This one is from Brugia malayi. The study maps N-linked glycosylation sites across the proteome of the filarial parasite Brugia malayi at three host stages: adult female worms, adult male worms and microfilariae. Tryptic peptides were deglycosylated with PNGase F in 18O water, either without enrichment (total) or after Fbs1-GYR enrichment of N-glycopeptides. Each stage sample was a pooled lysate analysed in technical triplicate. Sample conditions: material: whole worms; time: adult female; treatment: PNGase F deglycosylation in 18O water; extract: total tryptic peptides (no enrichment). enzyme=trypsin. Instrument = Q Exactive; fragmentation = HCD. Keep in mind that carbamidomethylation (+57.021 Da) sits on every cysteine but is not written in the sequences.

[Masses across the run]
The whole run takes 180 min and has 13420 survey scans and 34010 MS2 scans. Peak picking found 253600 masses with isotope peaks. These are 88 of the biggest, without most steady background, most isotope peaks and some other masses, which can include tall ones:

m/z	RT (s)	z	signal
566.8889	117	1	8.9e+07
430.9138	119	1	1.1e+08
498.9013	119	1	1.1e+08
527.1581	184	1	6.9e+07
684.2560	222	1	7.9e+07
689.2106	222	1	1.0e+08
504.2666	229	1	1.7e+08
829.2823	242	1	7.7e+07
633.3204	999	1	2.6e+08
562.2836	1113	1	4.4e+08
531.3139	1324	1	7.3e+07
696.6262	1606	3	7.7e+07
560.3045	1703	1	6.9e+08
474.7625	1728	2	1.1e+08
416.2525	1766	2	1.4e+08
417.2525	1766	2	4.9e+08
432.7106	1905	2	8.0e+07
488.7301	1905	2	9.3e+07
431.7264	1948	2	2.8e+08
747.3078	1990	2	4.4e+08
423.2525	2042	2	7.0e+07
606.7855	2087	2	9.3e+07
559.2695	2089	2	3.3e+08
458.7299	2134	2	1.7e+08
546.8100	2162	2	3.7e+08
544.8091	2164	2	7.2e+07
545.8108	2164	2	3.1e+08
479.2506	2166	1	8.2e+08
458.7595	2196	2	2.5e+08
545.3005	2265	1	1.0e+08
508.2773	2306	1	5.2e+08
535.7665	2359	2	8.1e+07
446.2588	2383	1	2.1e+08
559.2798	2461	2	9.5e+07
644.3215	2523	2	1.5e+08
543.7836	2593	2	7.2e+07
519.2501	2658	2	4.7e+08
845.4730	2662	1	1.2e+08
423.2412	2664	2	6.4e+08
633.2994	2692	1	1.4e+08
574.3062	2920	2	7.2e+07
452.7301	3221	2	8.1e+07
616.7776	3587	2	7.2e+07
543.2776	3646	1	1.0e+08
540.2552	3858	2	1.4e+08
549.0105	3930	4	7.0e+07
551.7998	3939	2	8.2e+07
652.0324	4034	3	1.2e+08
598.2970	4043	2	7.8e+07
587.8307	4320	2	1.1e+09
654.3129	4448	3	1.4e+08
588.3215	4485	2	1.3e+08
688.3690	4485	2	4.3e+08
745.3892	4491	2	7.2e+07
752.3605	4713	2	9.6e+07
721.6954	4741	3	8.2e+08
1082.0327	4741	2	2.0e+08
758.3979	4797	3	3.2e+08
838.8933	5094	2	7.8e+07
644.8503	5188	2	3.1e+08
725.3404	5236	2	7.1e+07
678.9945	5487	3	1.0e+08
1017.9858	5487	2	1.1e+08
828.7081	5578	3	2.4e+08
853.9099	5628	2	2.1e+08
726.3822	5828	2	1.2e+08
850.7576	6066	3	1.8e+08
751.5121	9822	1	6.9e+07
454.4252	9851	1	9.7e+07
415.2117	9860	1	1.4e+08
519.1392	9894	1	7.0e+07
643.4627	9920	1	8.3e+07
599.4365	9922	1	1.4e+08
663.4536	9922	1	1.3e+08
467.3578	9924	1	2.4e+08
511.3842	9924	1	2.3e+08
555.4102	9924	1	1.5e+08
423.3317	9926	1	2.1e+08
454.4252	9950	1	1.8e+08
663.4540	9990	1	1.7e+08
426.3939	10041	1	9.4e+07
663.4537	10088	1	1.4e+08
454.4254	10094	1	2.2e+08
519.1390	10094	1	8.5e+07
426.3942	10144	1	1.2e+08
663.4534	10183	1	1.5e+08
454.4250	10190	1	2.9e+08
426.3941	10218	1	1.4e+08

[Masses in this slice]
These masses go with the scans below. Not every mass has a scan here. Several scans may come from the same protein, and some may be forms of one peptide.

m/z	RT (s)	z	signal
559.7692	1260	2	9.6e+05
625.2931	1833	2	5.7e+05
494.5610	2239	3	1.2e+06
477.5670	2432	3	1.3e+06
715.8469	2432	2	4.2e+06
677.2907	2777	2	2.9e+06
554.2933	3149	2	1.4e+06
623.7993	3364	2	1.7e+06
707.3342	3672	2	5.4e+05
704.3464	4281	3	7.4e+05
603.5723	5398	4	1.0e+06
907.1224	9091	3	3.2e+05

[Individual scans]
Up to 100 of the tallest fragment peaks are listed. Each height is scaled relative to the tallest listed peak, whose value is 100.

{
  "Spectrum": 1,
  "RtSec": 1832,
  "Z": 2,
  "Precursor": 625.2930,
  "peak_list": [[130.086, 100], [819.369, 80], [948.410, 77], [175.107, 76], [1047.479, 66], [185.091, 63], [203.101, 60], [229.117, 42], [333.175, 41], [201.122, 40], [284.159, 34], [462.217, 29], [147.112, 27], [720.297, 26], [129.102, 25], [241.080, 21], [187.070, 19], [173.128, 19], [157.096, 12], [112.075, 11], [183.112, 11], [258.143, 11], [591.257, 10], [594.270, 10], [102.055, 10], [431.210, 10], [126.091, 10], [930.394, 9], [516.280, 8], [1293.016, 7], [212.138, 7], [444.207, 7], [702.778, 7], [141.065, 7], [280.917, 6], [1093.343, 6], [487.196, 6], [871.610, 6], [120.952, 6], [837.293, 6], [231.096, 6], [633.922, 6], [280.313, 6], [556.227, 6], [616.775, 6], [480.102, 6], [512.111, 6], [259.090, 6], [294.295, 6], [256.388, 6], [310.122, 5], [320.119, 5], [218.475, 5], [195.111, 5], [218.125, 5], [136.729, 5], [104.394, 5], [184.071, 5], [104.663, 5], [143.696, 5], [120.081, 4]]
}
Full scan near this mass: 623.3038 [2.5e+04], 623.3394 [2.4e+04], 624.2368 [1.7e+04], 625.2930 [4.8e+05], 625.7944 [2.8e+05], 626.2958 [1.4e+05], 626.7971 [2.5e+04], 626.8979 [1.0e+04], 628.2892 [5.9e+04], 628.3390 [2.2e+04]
Possible identities:
1. TTVEVEEEGEK - 99%
Protein: Uncharacterized protein (Bm10580, A0A4E9FNS9)
Peak annotations:
y1-NH3+	130.086
y7+	819.369
y8+	948.410
a2+	175.107
y9+	1047.479
b2-H2O+	185.091
b2+	203.101
internal VE	229.117
y3+	333.175
internal TV	201.122
b3-H2O+	284.159
y4+	462.217
y1+	147.112
y6+	720.297
y1-H2O+	129.102
internal EE-H2O	241.080
internal EG	187.070
internal TV-CO	173.128
internal TV-H2O	183.112
y2-H2O+	258.143
y5+	591.257
imm(E)	102.055
b4+	431.210
y8-H2O+	930.394
y4-H2O+	444.207
internal EE-CO	231.096
prec-NH3++	616.775
internal EE	259.090

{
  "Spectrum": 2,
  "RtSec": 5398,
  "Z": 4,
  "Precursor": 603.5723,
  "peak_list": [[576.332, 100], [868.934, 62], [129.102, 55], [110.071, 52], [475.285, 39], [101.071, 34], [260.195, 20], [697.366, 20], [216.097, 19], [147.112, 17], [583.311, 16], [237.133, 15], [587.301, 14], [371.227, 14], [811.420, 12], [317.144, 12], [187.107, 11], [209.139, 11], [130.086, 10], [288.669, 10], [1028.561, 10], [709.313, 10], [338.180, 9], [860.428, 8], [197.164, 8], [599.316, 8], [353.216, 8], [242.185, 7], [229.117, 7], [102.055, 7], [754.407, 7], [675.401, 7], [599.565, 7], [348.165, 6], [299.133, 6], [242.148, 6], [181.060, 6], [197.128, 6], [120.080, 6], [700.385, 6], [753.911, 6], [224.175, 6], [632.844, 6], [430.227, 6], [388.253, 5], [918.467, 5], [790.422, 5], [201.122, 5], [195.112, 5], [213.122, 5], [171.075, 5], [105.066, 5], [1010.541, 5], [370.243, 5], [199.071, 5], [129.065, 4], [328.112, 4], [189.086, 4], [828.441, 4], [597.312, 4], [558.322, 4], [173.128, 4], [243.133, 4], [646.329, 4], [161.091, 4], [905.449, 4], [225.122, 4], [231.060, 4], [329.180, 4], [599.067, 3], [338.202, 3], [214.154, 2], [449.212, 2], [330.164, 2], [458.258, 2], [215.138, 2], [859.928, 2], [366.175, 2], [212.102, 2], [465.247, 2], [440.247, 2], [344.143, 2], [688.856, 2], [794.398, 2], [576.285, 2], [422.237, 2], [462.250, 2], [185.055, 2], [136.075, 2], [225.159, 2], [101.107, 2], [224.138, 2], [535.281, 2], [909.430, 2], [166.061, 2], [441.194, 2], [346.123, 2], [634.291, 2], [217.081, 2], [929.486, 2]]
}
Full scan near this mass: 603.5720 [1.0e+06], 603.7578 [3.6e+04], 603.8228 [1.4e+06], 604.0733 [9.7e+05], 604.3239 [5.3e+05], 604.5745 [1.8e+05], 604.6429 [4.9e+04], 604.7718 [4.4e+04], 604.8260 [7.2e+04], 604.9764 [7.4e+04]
Possible identities:
1. KLESELQTVHVELDDVTSQLK - 99%
Protein: BMA-MYO-3 (Bma-myo-3, A0A1P6BIP7)
Peak annotations:
y5+	576.332
b15++	868.934
y1-H2O+	129.102
imm(H)	110.071
y4+	475.285
imm(Q)	101.071
y2+	260.195
b12++	697.366
internal SQ	216.097
y1+	147.112
b10++	583.311
internal VH	237.133
b5+	587.301
b3+	371.227
b14++	811.420
internal TSQ	317.144
internal VH-CO	209.139
y1-NH3+	130.086
y5++	288.669
b9+	1028.561
internal TVH	338.180
b15-NH3++	860.428
prec-NH3++++	599.316
b3-H2O+	353.216
b2+	242.185
internal VE	229.117
imm(E)	102.055
b13++ 13C	754.407
y6+	675.401
prec-NH3++++ 13C	599.565
internal HVE-H2O	348.165
internal TSQ-H2O	299.133
internal LQ	242.148
b6+	700.385
b13++	753.911
b2-H2O+	224.175
b11++	632.844
internal TSQL	430.227
y3+	388.253
b16++	918.467
y7+	790.422
internal TV	201.122
internal TS-H2O	171.075
b9-H2O+	1010.541
y3-H2O+	370.243
internal ES-H2O	199.071
internal ESE-H2O	328.112
internal TS	189.086
b7+	828.441
y5-H2O+	558.322
internal TV-CO	173.128
internal LE	243.133
b17+++	646.329
internal TS-CO	161.091
y8+	905.449
internal LE-H2O	225.122
internal DD	231.060
internal QTV	329.180
prec-H2O++++	599.067
y6++	338.202
internal LQ-CO	214.154
internal LES	330.164
b4+	458.258
internal LE-CO	215.138
b15-H2O++	859.928
internal HVE	366.175
b8++	465.247
b4-H2O+	440.247
internal LDD	344.143
b12-NH3++	688.856
b2-NH3+	225.159
a1+	101.107
internal ESE	346.123
internal ES	217.081
b8+	929.486

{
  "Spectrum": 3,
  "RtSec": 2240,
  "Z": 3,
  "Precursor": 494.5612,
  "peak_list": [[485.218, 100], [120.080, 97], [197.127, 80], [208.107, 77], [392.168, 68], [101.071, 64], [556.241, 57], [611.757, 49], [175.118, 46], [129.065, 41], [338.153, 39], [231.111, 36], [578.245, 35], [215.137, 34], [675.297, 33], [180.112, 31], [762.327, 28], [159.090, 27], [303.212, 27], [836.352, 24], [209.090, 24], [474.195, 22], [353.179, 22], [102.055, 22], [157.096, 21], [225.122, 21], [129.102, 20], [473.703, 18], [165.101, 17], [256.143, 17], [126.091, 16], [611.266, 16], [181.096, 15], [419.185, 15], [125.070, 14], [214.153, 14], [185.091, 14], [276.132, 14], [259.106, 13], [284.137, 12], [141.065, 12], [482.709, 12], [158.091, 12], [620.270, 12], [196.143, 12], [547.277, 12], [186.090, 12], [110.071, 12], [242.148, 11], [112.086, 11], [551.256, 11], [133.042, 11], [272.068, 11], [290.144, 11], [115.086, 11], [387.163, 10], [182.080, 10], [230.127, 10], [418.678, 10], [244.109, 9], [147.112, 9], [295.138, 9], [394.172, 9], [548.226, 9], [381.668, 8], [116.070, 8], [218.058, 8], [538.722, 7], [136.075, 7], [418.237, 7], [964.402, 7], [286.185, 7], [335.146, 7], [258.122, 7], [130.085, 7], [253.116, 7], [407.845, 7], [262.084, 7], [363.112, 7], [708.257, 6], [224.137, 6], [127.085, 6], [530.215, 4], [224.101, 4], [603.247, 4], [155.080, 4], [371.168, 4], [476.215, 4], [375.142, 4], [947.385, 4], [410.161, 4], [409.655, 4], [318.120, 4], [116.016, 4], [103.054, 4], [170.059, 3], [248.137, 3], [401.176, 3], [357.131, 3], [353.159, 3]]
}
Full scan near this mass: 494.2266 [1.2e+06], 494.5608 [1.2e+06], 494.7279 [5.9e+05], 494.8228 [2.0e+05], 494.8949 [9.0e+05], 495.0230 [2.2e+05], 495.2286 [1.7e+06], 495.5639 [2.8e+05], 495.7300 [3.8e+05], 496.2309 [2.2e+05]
Possible identities:
1. ELQFQCEEDRK - 99%
Protein: BMA-MYO-3 (Bma-myo-3, A0A1P6BIP7)
Peak annotations:
imm(F)	120.080
imm(Q)	101.071
y8++	556.241
y9-NH3++	611.757
a2+	215.137
y2+	303.212
y6+	836.352
y7-NH3++	474.195
b3-H2O+	353.179
a1+	102.055
b2-H2O+	225.122
y1-H2O+	129.102
y7-H2O++	473.703
y9-H2O++	611.266
y7++	482.709
y9++	620.270
y4+	547.277
imm(R-NH3)	112.086
imm(C(cam))	133.042
y6++	418.678
y1+	147.112
y3+	418.237
y7+	964.402
y2-NH3+	286.185
y1-NH3+	130.085
internal EEDR	530.215
y7-NH3+	947.385
y6-NH3++	410.161
internal EDR	401.176
Further peaks fit a co-eluting peptide: QPSPWGCR/2 at m/z 494.23, with y1+ 175.118, y2+ 335.146, y3+ 392.168, y4+ 578.245, y5+ 675.297, y6+ 762.327

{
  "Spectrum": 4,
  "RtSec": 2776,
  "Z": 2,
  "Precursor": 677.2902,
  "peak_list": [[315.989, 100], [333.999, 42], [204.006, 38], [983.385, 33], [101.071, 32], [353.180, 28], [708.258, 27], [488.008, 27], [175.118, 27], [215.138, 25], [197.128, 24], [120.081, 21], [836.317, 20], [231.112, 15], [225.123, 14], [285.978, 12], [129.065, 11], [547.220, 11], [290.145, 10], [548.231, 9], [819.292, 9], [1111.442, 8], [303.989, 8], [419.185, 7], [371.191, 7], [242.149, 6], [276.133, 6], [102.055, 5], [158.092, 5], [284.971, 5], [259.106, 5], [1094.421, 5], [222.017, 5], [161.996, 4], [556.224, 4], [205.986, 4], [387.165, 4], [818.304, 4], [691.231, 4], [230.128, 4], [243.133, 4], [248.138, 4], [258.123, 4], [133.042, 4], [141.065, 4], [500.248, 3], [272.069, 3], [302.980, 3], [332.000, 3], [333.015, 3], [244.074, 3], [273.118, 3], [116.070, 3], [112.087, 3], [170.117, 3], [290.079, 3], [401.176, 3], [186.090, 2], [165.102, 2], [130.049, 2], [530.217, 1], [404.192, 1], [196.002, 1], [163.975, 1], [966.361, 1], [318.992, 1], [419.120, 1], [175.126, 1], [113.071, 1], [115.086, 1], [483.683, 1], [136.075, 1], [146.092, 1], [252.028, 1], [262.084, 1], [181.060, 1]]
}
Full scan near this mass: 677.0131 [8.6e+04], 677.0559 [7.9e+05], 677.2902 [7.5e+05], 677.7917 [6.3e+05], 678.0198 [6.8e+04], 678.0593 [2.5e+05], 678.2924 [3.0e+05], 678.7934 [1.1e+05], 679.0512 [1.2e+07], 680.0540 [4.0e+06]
Relative to scan 3, this peptide measures about 128.10 Da lighter. Moved by the same mass: that scan's y2+ to 175.118 (y1+ here), y3+ to 290.145 (y2+ here), y4+ to 419.185 (y3+ here), y6+ to 708.258 (y5+ here), y7+ to 836.317 (y6+ here).
Possible identities:
1. ELQFQCEEDR - 99%
Protein: BMA-MYO-3 (Bma-myo-3, A0A1P6BIP7)
Peak annotations:
y7+	983.385
imm(Q)	101.071
b3-H2O+	353.180
y5+	708.258
y1+	175.118
a2+	215.138
imm(F)	120.081
y6+	836.317
b2-H2O+	225.123
y8-H2O++	547.220
y2+	290.145
y4+	548.231
y6-NH3+	819.292
y8+	1111.442
y3+	419.185
b3+	371.191
internal LQ	242.149
internal QF	276.133
a1+	102.055
y1-NH3+	158.092
y8-NH3+	1094.421
y8++	556.224
y6-H2O+	818.304
y5-NH3+	691.231
b2+	243.133
internal QF-CO	248.138
imm(C(cam))	133.042
b4-H2O+	500.248
internal CE-H2O	272.069
y2-NH3+	273.118
imm(R-NH3)	112.087
internal CE	290.079
y3-H2O+	401.176
y4-H2O+	530.217
internal QFQ	404.192
y7-NH3+	966.361
internal CEE	419.120
y7-NH3++	483.683
internal CE-CO	262.084

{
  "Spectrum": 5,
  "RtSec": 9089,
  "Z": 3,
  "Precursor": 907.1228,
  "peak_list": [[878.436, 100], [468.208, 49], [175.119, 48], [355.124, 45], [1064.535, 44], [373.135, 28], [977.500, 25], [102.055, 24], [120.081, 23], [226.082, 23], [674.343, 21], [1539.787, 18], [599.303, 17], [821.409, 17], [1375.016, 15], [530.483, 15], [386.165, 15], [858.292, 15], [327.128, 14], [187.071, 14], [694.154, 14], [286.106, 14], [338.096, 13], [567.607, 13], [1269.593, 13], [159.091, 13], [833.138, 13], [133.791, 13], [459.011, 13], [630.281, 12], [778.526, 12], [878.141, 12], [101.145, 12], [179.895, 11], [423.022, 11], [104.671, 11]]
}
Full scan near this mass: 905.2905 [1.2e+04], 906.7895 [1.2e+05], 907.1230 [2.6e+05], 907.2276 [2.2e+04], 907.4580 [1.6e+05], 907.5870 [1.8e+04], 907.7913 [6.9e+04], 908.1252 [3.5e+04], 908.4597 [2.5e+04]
Possible identities:
1. ENELIGNVDEIVSEISVGFGEEAIR via the M+1 peak - 90%
Protein: Uncharacterized protein (Bm10580, A0A4E9FNS9)
Peak annotations:
y8+	878.436
b4-H2O+	468.208
y1+	175.119
b3-H2O+	355.124
y10+	1064.535
b3+	373.135
y9+	977.500
a1+	102.055
imm(F)	120.081
b2-H2O+	226.082
y6+	674.343
b5+	599.303
y7+	821.409
internal GNVD	386.165
internal GE	187.071

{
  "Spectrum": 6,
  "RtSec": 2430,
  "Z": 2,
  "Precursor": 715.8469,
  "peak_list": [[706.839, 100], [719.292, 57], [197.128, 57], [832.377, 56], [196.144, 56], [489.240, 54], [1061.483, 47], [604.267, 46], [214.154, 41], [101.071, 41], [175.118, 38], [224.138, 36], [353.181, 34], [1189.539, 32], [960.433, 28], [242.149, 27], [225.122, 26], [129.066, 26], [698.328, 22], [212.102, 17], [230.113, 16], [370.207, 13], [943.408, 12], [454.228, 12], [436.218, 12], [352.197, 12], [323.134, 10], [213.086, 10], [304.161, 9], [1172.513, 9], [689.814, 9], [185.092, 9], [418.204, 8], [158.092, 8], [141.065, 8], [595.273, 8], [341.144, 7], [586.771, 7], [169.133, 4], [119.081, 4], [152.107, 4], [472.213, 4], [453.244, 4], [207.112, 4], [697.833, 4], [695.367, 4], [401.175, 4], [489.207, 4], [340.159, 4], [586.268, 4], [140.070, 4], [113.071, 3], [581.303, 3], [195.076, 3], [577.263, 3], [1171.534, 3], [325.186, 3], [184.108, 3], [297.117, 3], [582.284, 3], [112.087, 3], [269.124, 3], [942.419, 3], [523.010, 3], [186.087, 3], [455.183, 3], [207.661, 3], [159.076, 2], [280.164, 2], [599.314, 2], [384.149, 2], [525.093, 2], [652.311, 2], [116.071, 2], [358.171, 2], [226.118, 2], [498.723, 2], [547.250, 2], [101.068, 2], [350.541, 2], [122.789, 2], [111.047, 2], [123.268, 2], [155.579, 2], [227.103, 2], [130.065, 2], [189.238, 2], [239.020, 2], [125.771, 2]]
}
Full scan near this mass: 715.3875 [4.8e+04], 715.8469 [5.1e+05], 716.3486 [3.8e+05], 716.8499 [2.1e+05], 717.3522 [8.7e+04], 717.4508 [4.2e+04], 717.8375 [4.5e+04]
Possible identities:
1. QLQTQLDDANER - 99%
Protein: BMA-MYO-3 (Bma-myo-3, A0A1P6BIP7)
Peak annotations:
prec-H2O++	706.839
y6+	719.292
y7+	832.377
y4+	489.240
y9+	1061.483
y5+	604.267
a2+	214.154
a1+	101.071
y1+	175.118
b2-H2O+	224.138
b3-NH3+	353.181
y10+	1189.539
y8+	960.433
b2+	242.149
b2-NH3+	225.122
internal QT-H2O	212.102
internal QT	230.113
b3+	370.207
y8-NH3+	943.408
b4-NH3+	454.228
b3-H2O+	352.197
y2+	304.161
y10-NH3+	1172.513
y3+	418.204
y1-NH3+	158.092
y10++	595.273
y4-NH3+	472.213
b4-H2O+	453.244
b6-NH3+	695.367
y3-NH3+	401.175
internal QTQ-H2O	340.159
b5-H2O+	581.303
y10-H2O+	1171.534
b5-NH3+	582.284
imm(R-NH3)	112.087
y8-H2O+	942.419
internal AN	186.087
b5+	599.314
internal QTQ	358.171

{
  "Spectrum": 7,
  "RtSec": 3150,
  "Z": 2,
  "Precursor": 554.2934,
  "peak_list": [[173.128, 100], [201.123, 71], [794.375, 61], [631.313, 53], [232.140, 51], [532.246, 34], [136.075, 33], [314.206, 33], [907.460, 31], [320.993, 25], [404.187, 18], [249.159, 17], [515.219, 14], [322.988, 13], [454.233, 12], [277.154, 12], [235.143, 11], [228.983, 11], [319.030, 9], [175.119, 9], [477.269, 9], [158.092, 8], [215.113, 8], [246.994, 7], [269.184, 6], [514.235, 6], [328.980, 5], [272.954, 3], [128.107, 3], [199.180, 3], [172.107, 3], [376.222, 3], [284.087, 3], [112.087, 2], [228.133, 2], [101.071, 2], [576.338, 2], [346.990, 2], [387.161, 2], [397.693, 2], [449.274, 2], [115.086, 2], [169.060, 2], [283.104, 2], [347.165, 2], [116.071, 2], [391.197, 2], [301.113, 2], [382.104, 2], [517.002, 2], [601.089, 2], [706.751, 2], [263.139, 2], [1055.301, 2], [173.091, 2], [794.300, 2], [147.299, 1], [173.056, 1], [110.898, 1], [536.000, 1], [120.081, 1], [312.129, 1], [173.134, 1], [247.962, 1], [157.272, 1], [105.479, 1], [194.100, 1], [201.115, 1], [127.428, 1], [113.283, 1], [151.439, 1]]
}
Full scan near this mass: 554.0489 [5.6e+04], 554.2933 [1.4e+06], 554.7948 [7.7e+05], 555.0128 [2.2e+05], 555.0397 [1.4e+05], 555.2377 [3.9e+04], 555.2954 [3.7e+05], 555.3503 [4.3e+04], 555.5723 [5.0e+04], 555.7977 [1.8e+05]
Possible identities: no confident match

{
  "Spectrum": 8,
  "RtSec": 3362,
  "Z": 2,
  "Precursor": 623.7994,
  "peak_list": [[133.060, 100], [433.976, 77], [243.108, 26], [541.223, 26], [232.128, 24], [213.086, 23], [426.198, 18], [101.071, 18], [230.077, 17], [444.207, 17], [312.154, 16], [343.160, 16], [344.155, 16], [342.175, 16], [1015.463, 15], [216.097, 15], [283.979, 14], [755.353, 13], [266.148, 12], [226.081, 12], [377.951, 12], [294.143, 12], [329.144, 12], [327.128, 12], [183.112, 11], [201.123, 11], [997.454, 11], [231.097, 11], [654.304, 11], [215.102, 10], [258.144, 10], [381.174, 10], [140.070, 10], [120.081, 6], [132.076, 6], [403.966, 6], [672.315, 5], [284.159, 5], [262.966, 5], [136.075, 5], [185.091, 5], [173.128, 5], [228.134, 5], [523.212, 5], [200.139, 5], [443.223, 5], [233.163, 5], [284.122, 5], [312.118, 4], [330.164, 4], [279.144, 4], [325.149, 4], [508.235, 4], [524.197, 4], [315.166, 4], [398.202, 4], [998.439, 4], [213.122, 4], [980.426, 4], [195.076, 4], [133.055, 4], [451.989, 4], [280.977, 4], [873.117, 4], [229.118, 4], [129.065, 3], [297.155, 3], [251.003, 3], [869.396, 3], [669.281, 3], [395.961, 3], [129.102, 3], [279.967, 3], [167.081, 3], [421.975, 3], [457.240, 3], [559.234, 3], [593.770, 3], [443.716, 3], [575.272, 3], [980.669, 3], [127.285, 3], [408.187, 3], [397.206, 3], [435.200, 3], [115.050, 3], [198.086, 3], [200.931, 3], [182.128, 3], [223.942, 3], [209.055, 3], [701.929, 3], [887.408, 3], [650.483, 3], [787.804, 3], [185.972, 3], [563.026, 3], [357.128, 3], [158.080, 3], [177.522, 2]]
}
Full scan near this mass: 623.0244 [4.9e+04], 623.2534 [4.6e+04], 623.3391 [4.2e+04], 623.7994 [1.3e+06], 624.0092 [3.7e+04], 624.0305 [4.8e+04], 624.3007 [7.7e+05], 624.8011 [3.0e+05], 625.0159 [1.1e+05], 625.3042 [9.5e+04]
Possible identities:
1. ETVNDLTNQVN - 99%
Protein: BMA-MYO-3 (Bma-myo-3, A0A1P6BIP7)
Peak annotations:
y1+	133.060
b5-H2O+	541.223
y2+	232.128
b2-H2O+	213.086
b4-H2O+	426.198
imm(Q)	101.071
b4+	444.207
b3-H2O+	312.154
y3-NH3+	343.160
internal TNQ	344.155
y3-H2O+	342.175
b9+	1015.463
b7-H2O+	755.353
internal VND	329.144
b9-H2O+	997.454
b2+	231.097
b6-H2O+	654.304
y2-NH3+	215.102
b6+	672.315
internal TNQV	443.223
b3+	330.164
internal TVN	315.166
b9-NH3+	998.439
internal TVN-H2O	297.155
b8-H2O+	869.396
internal LTNQ	457.240
b5+	559.234
y5+	575.272
y1-H2O+	115.050
b8+	887.408

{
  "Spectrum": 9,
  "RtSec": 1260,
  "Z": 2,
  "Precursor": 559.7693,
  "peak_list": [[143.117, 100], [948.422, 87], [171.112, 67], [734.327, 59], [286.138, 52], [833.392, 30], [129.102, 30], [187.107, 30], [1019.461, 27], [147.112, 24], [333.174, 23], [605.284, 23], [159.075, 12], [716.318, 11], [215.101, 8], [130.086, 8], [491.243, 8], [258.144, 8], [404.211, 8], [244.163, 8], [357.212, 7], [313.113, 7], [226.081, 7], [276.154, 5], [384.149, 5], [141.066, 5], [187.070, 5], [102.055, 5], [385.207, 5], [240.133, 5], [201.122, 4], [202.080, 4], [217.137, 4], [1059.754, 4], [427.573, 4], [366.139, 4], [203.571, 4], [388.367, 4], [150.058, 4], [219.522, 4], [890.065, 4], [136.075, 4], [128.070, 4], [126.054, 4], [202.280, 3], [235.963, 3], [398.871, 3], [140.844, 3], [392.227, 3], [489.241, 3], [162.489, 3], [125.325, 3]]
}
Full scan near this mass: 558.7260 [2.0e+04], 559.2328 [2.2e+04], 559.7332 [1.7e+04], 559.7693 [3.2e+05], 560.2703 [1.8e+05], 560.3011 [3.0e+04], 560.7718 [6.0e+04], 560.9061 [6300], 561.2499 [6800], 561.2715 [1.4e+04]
Possible identities:
1. VADVENSAGEK - 99%
Protein: Uncharacterized protein (Bm10580, A0A4E9FNS9)
Peak annotations:
a2+	143.117
y9+	948.422
b2+	171.112
y7+	734.327
b3+	286.138
y8+	833.392
y1-H2O+	129.102
internal DV-CO	187.107
y10+	1019.461
y1+	147.112
y3+	333.174
y6+	605.284
internal SA	159.075
y7-H2O+	716.318
internal DV	215.101
y1-NH3+	130.086
y5+	491.243
a3+	258.144
y4+	404.211
a4+	357.212
y2+	276.154
internal SA-H2O	141.066
internal AD	187.070
imm(E)	102.055
b4+	385.207
internal NS	202.080

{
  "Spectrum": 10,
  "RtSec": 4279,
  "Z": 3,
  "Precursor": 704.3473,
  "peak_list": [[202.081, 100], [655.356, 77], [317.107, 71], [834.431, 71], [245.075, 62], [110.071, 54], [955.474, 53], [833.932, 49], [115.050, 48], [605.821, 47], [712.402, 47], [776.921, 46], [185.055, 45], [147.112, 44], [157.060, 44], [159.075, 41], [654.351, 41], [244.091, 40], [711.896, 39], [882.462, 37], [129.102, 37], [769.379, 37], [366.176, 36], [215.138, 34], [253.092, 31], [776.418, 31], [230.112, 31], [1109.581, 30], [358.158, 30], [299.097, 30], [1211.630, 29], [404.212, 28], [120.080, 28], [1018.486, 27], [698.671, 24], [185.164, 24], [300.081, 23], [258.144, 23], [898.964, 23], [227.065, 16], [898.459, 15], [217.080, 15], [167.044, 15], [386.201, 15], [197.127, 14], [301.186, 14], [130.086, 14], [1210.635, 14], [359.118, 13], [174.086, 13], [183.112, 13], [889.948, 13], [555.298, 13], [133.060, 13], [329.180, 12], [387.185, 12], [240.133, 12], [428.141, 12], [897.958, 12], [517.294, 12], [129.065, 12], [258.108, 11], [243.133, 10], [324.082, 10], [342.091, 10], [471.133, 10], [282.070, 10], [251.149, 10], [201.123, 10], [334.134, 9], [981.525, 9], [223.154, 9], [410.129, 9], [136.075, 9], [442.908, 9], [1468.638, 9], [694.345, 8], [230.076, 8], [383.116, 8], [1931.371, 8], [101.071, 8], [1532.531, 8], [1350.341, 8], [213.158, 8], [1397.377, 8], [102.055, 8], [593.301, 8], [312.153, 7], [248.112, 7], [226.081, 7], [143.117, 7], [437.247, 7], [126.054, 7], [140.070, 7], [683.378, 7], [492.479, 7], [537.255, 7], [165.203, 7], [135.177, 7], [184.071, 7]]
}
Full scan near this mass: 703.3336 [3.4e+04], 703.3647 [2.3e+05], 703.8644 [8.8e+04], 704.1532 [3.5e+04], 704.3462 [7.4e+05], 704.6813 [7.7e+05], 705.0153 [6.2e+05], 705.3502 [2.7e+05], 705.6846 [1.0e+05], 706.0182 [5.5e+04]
Possible identities:
1. SNDQDEIVTGAVIDHIQEK - 99%
Protein: Uncharacterized protein (Bm10580, A0A4E9FNS9)
Peak annotations:
b2+	202.081
y12++	655.356
b3+	317.107
y15++ 13C	834.431
internal DE	245.075
imm(H)	110.071
y17++	955.474
y15++	833.932
y11++	605.821
y13++ 13C	712.402
y14++ 13C	776.921
b2-NH3+	185.055
y1+	147.112
internal TG	159.075
y5+	654.351
internal DQ	244.091
y13++	711.896
y7+	882.462
y1-H2O+	129.102
y6+	769.379
internal IDH	366.176
internal EI-CO	215.138
internal DH	253.092
y14++	776.418
internal TGA	230.112
y10+	1109.581
internal DEI	358.158
b3-H2O+	299.097
y3+	404.212
prec-NH3+++	698.671
internal IV-CO	185.164
b3-NH3+	300.081
y2-H2O+	258.144
y16++ 13C2	898.964
internal DE-H2O	227.065
y16++ 13C	898.459
internal DE-CO	217.080
y3-H2O+	386.201
y1-NH3+	130.086
y11+	1210.635
internal DQD	359.118
a2+	174.086
internal VT-H2O	183.112
y10++	555.298
internal VTGA	329.180
y3-NH3+	387.185
b4-NH3+	428.141
y16++	897.958
y4+	517.294
internal GA	129.065
internal QE	258.108
internal EI	243.133
internal HI	251.149
internal VT	201.123
y8+	981.525
internal HI-CO	223.154
internal ND	230.076
imm(Q)	101.071
internal IV	213.158
imm(E)	102.055
b2-H2O+	184.071

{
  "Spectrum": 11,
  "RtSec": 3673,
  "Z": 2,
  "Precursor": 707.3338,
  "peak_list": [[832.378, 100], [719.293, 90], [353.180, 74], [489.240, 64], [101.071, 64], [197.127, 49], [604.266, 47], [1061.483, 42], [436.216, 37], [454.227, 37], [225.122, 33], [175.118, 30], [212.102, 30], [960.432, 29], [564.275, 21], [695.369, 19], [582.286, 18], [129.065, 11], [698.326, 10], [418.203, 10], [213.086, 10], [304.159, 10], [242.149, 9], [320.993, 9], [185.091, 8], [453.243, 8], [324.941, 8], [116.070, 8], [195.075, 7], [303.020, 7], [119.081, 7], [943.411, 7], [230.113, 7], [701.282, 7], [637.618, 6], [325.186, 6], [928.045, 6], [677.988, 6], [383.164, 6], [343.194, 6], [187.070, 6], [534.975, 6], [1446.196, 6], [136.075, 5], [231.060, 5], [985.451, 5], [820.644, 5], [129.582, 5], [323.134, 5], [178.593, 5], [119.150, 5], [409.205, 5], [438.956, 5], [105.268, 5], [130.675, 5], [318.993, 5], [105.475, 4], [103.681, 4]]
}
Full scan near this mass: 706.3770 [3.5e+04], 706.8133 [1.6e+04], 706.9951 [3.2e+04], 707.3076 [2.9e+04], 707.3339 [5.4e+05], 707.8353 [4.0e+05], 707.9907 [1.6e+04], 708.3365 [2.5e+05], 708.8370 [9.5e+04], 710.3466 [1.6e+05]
Against scan 6, this peptide measures about 17.03 Da lighter. The peaks in common include that scan's y2+, y3+, y4+, y5+, y6+, y7+, y8+ and y9+. Moved by the same mass: that scan's b2+ to 225.122, b3+ to 353.180, b5+ to 582.286.
Possible identities:
1. [Gln->pyro-Glu]-QLQTQLDDANER - 99%
Protein: BMA-MYO-3 (Bma-myo-3, A0A1P6BIP7)
Peak annotations:
y7+	832.378
y6+	719.293
b3+	353.180
y4+	489.240
imm(Q)	101.071
a2+	197.127
y5+	604.266
y9+	1061.483
b4-H2O+	436.216
b4+	454.227
b2+	225.122
y1+	175.118
internal QT-H2O	212.102
y8+	960.432
b5-H2O+	564.275
b6+	695.369
b5+	582.286
prec-H2O++	698.326
y3+	418.203
y2+	304.159
internal LQ	242.149
y8-NH3+	943.411
internal QT	230.113
y6-H2O+	701.282
a3+	325.186
internal LQT	343.194
internal DA	187.070
internal DD	231.060

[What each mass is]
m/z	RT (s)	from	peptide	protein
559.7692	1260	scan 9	VADVENSAGEK	Uncharacterized protein (A0A4E9FNS9)
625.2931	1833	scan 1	TTVEVEEEGEK	Uncharacterized protein (A0A4E9FNS9)
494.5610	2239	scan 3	ELQFQCEEDRK	Bma-myo-3
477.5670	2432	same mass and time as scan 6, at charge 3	QLQTQLDDANER	Bma-myo-3
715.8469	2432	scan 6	QLQTQLDDANER	Bma-myo-3
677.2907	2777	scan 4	ELQFQCEEDR	Bma-myo-3
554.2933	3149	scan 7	unlabelled	-
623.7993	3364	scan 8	ETVNDLTNQVN	Bma-myo-3
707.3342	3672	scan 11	[Gln->pyro-Glu]-QLQTQLDDANER	Bma-myo-3
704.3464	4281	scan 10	SNDQDEIVTGAVIDHIQEK	Uncharacterized protein (A0A4E9FNS9)
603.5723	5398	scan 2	KLESELQTVHVELDDVTSQLK	Bma-myo-3
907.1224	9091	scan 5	ENELIGNVDEIVSEISVGFGEEAIR via the M+1 peak	Uncharacterized protein (A0A4E9FNS9)

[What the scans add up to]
- Scans 1, 5, 9 and 10: 4 peptides of Uncharacterized protein (Bm10580, A0A4E9FNS9). These scans cover residues 164-188, 227-237, 260-270 and 634-652 of its 819 residues.
- Scans 2, 3, 4, 6, 8 and 11: 5 peptides of BMA-MYO-3 (Bma-myo-3, A0A1P6BIP7). These scans cover residues 1725-1735, 1743-1763, 1863-1873 and 1912-1923 of its 1965 residues.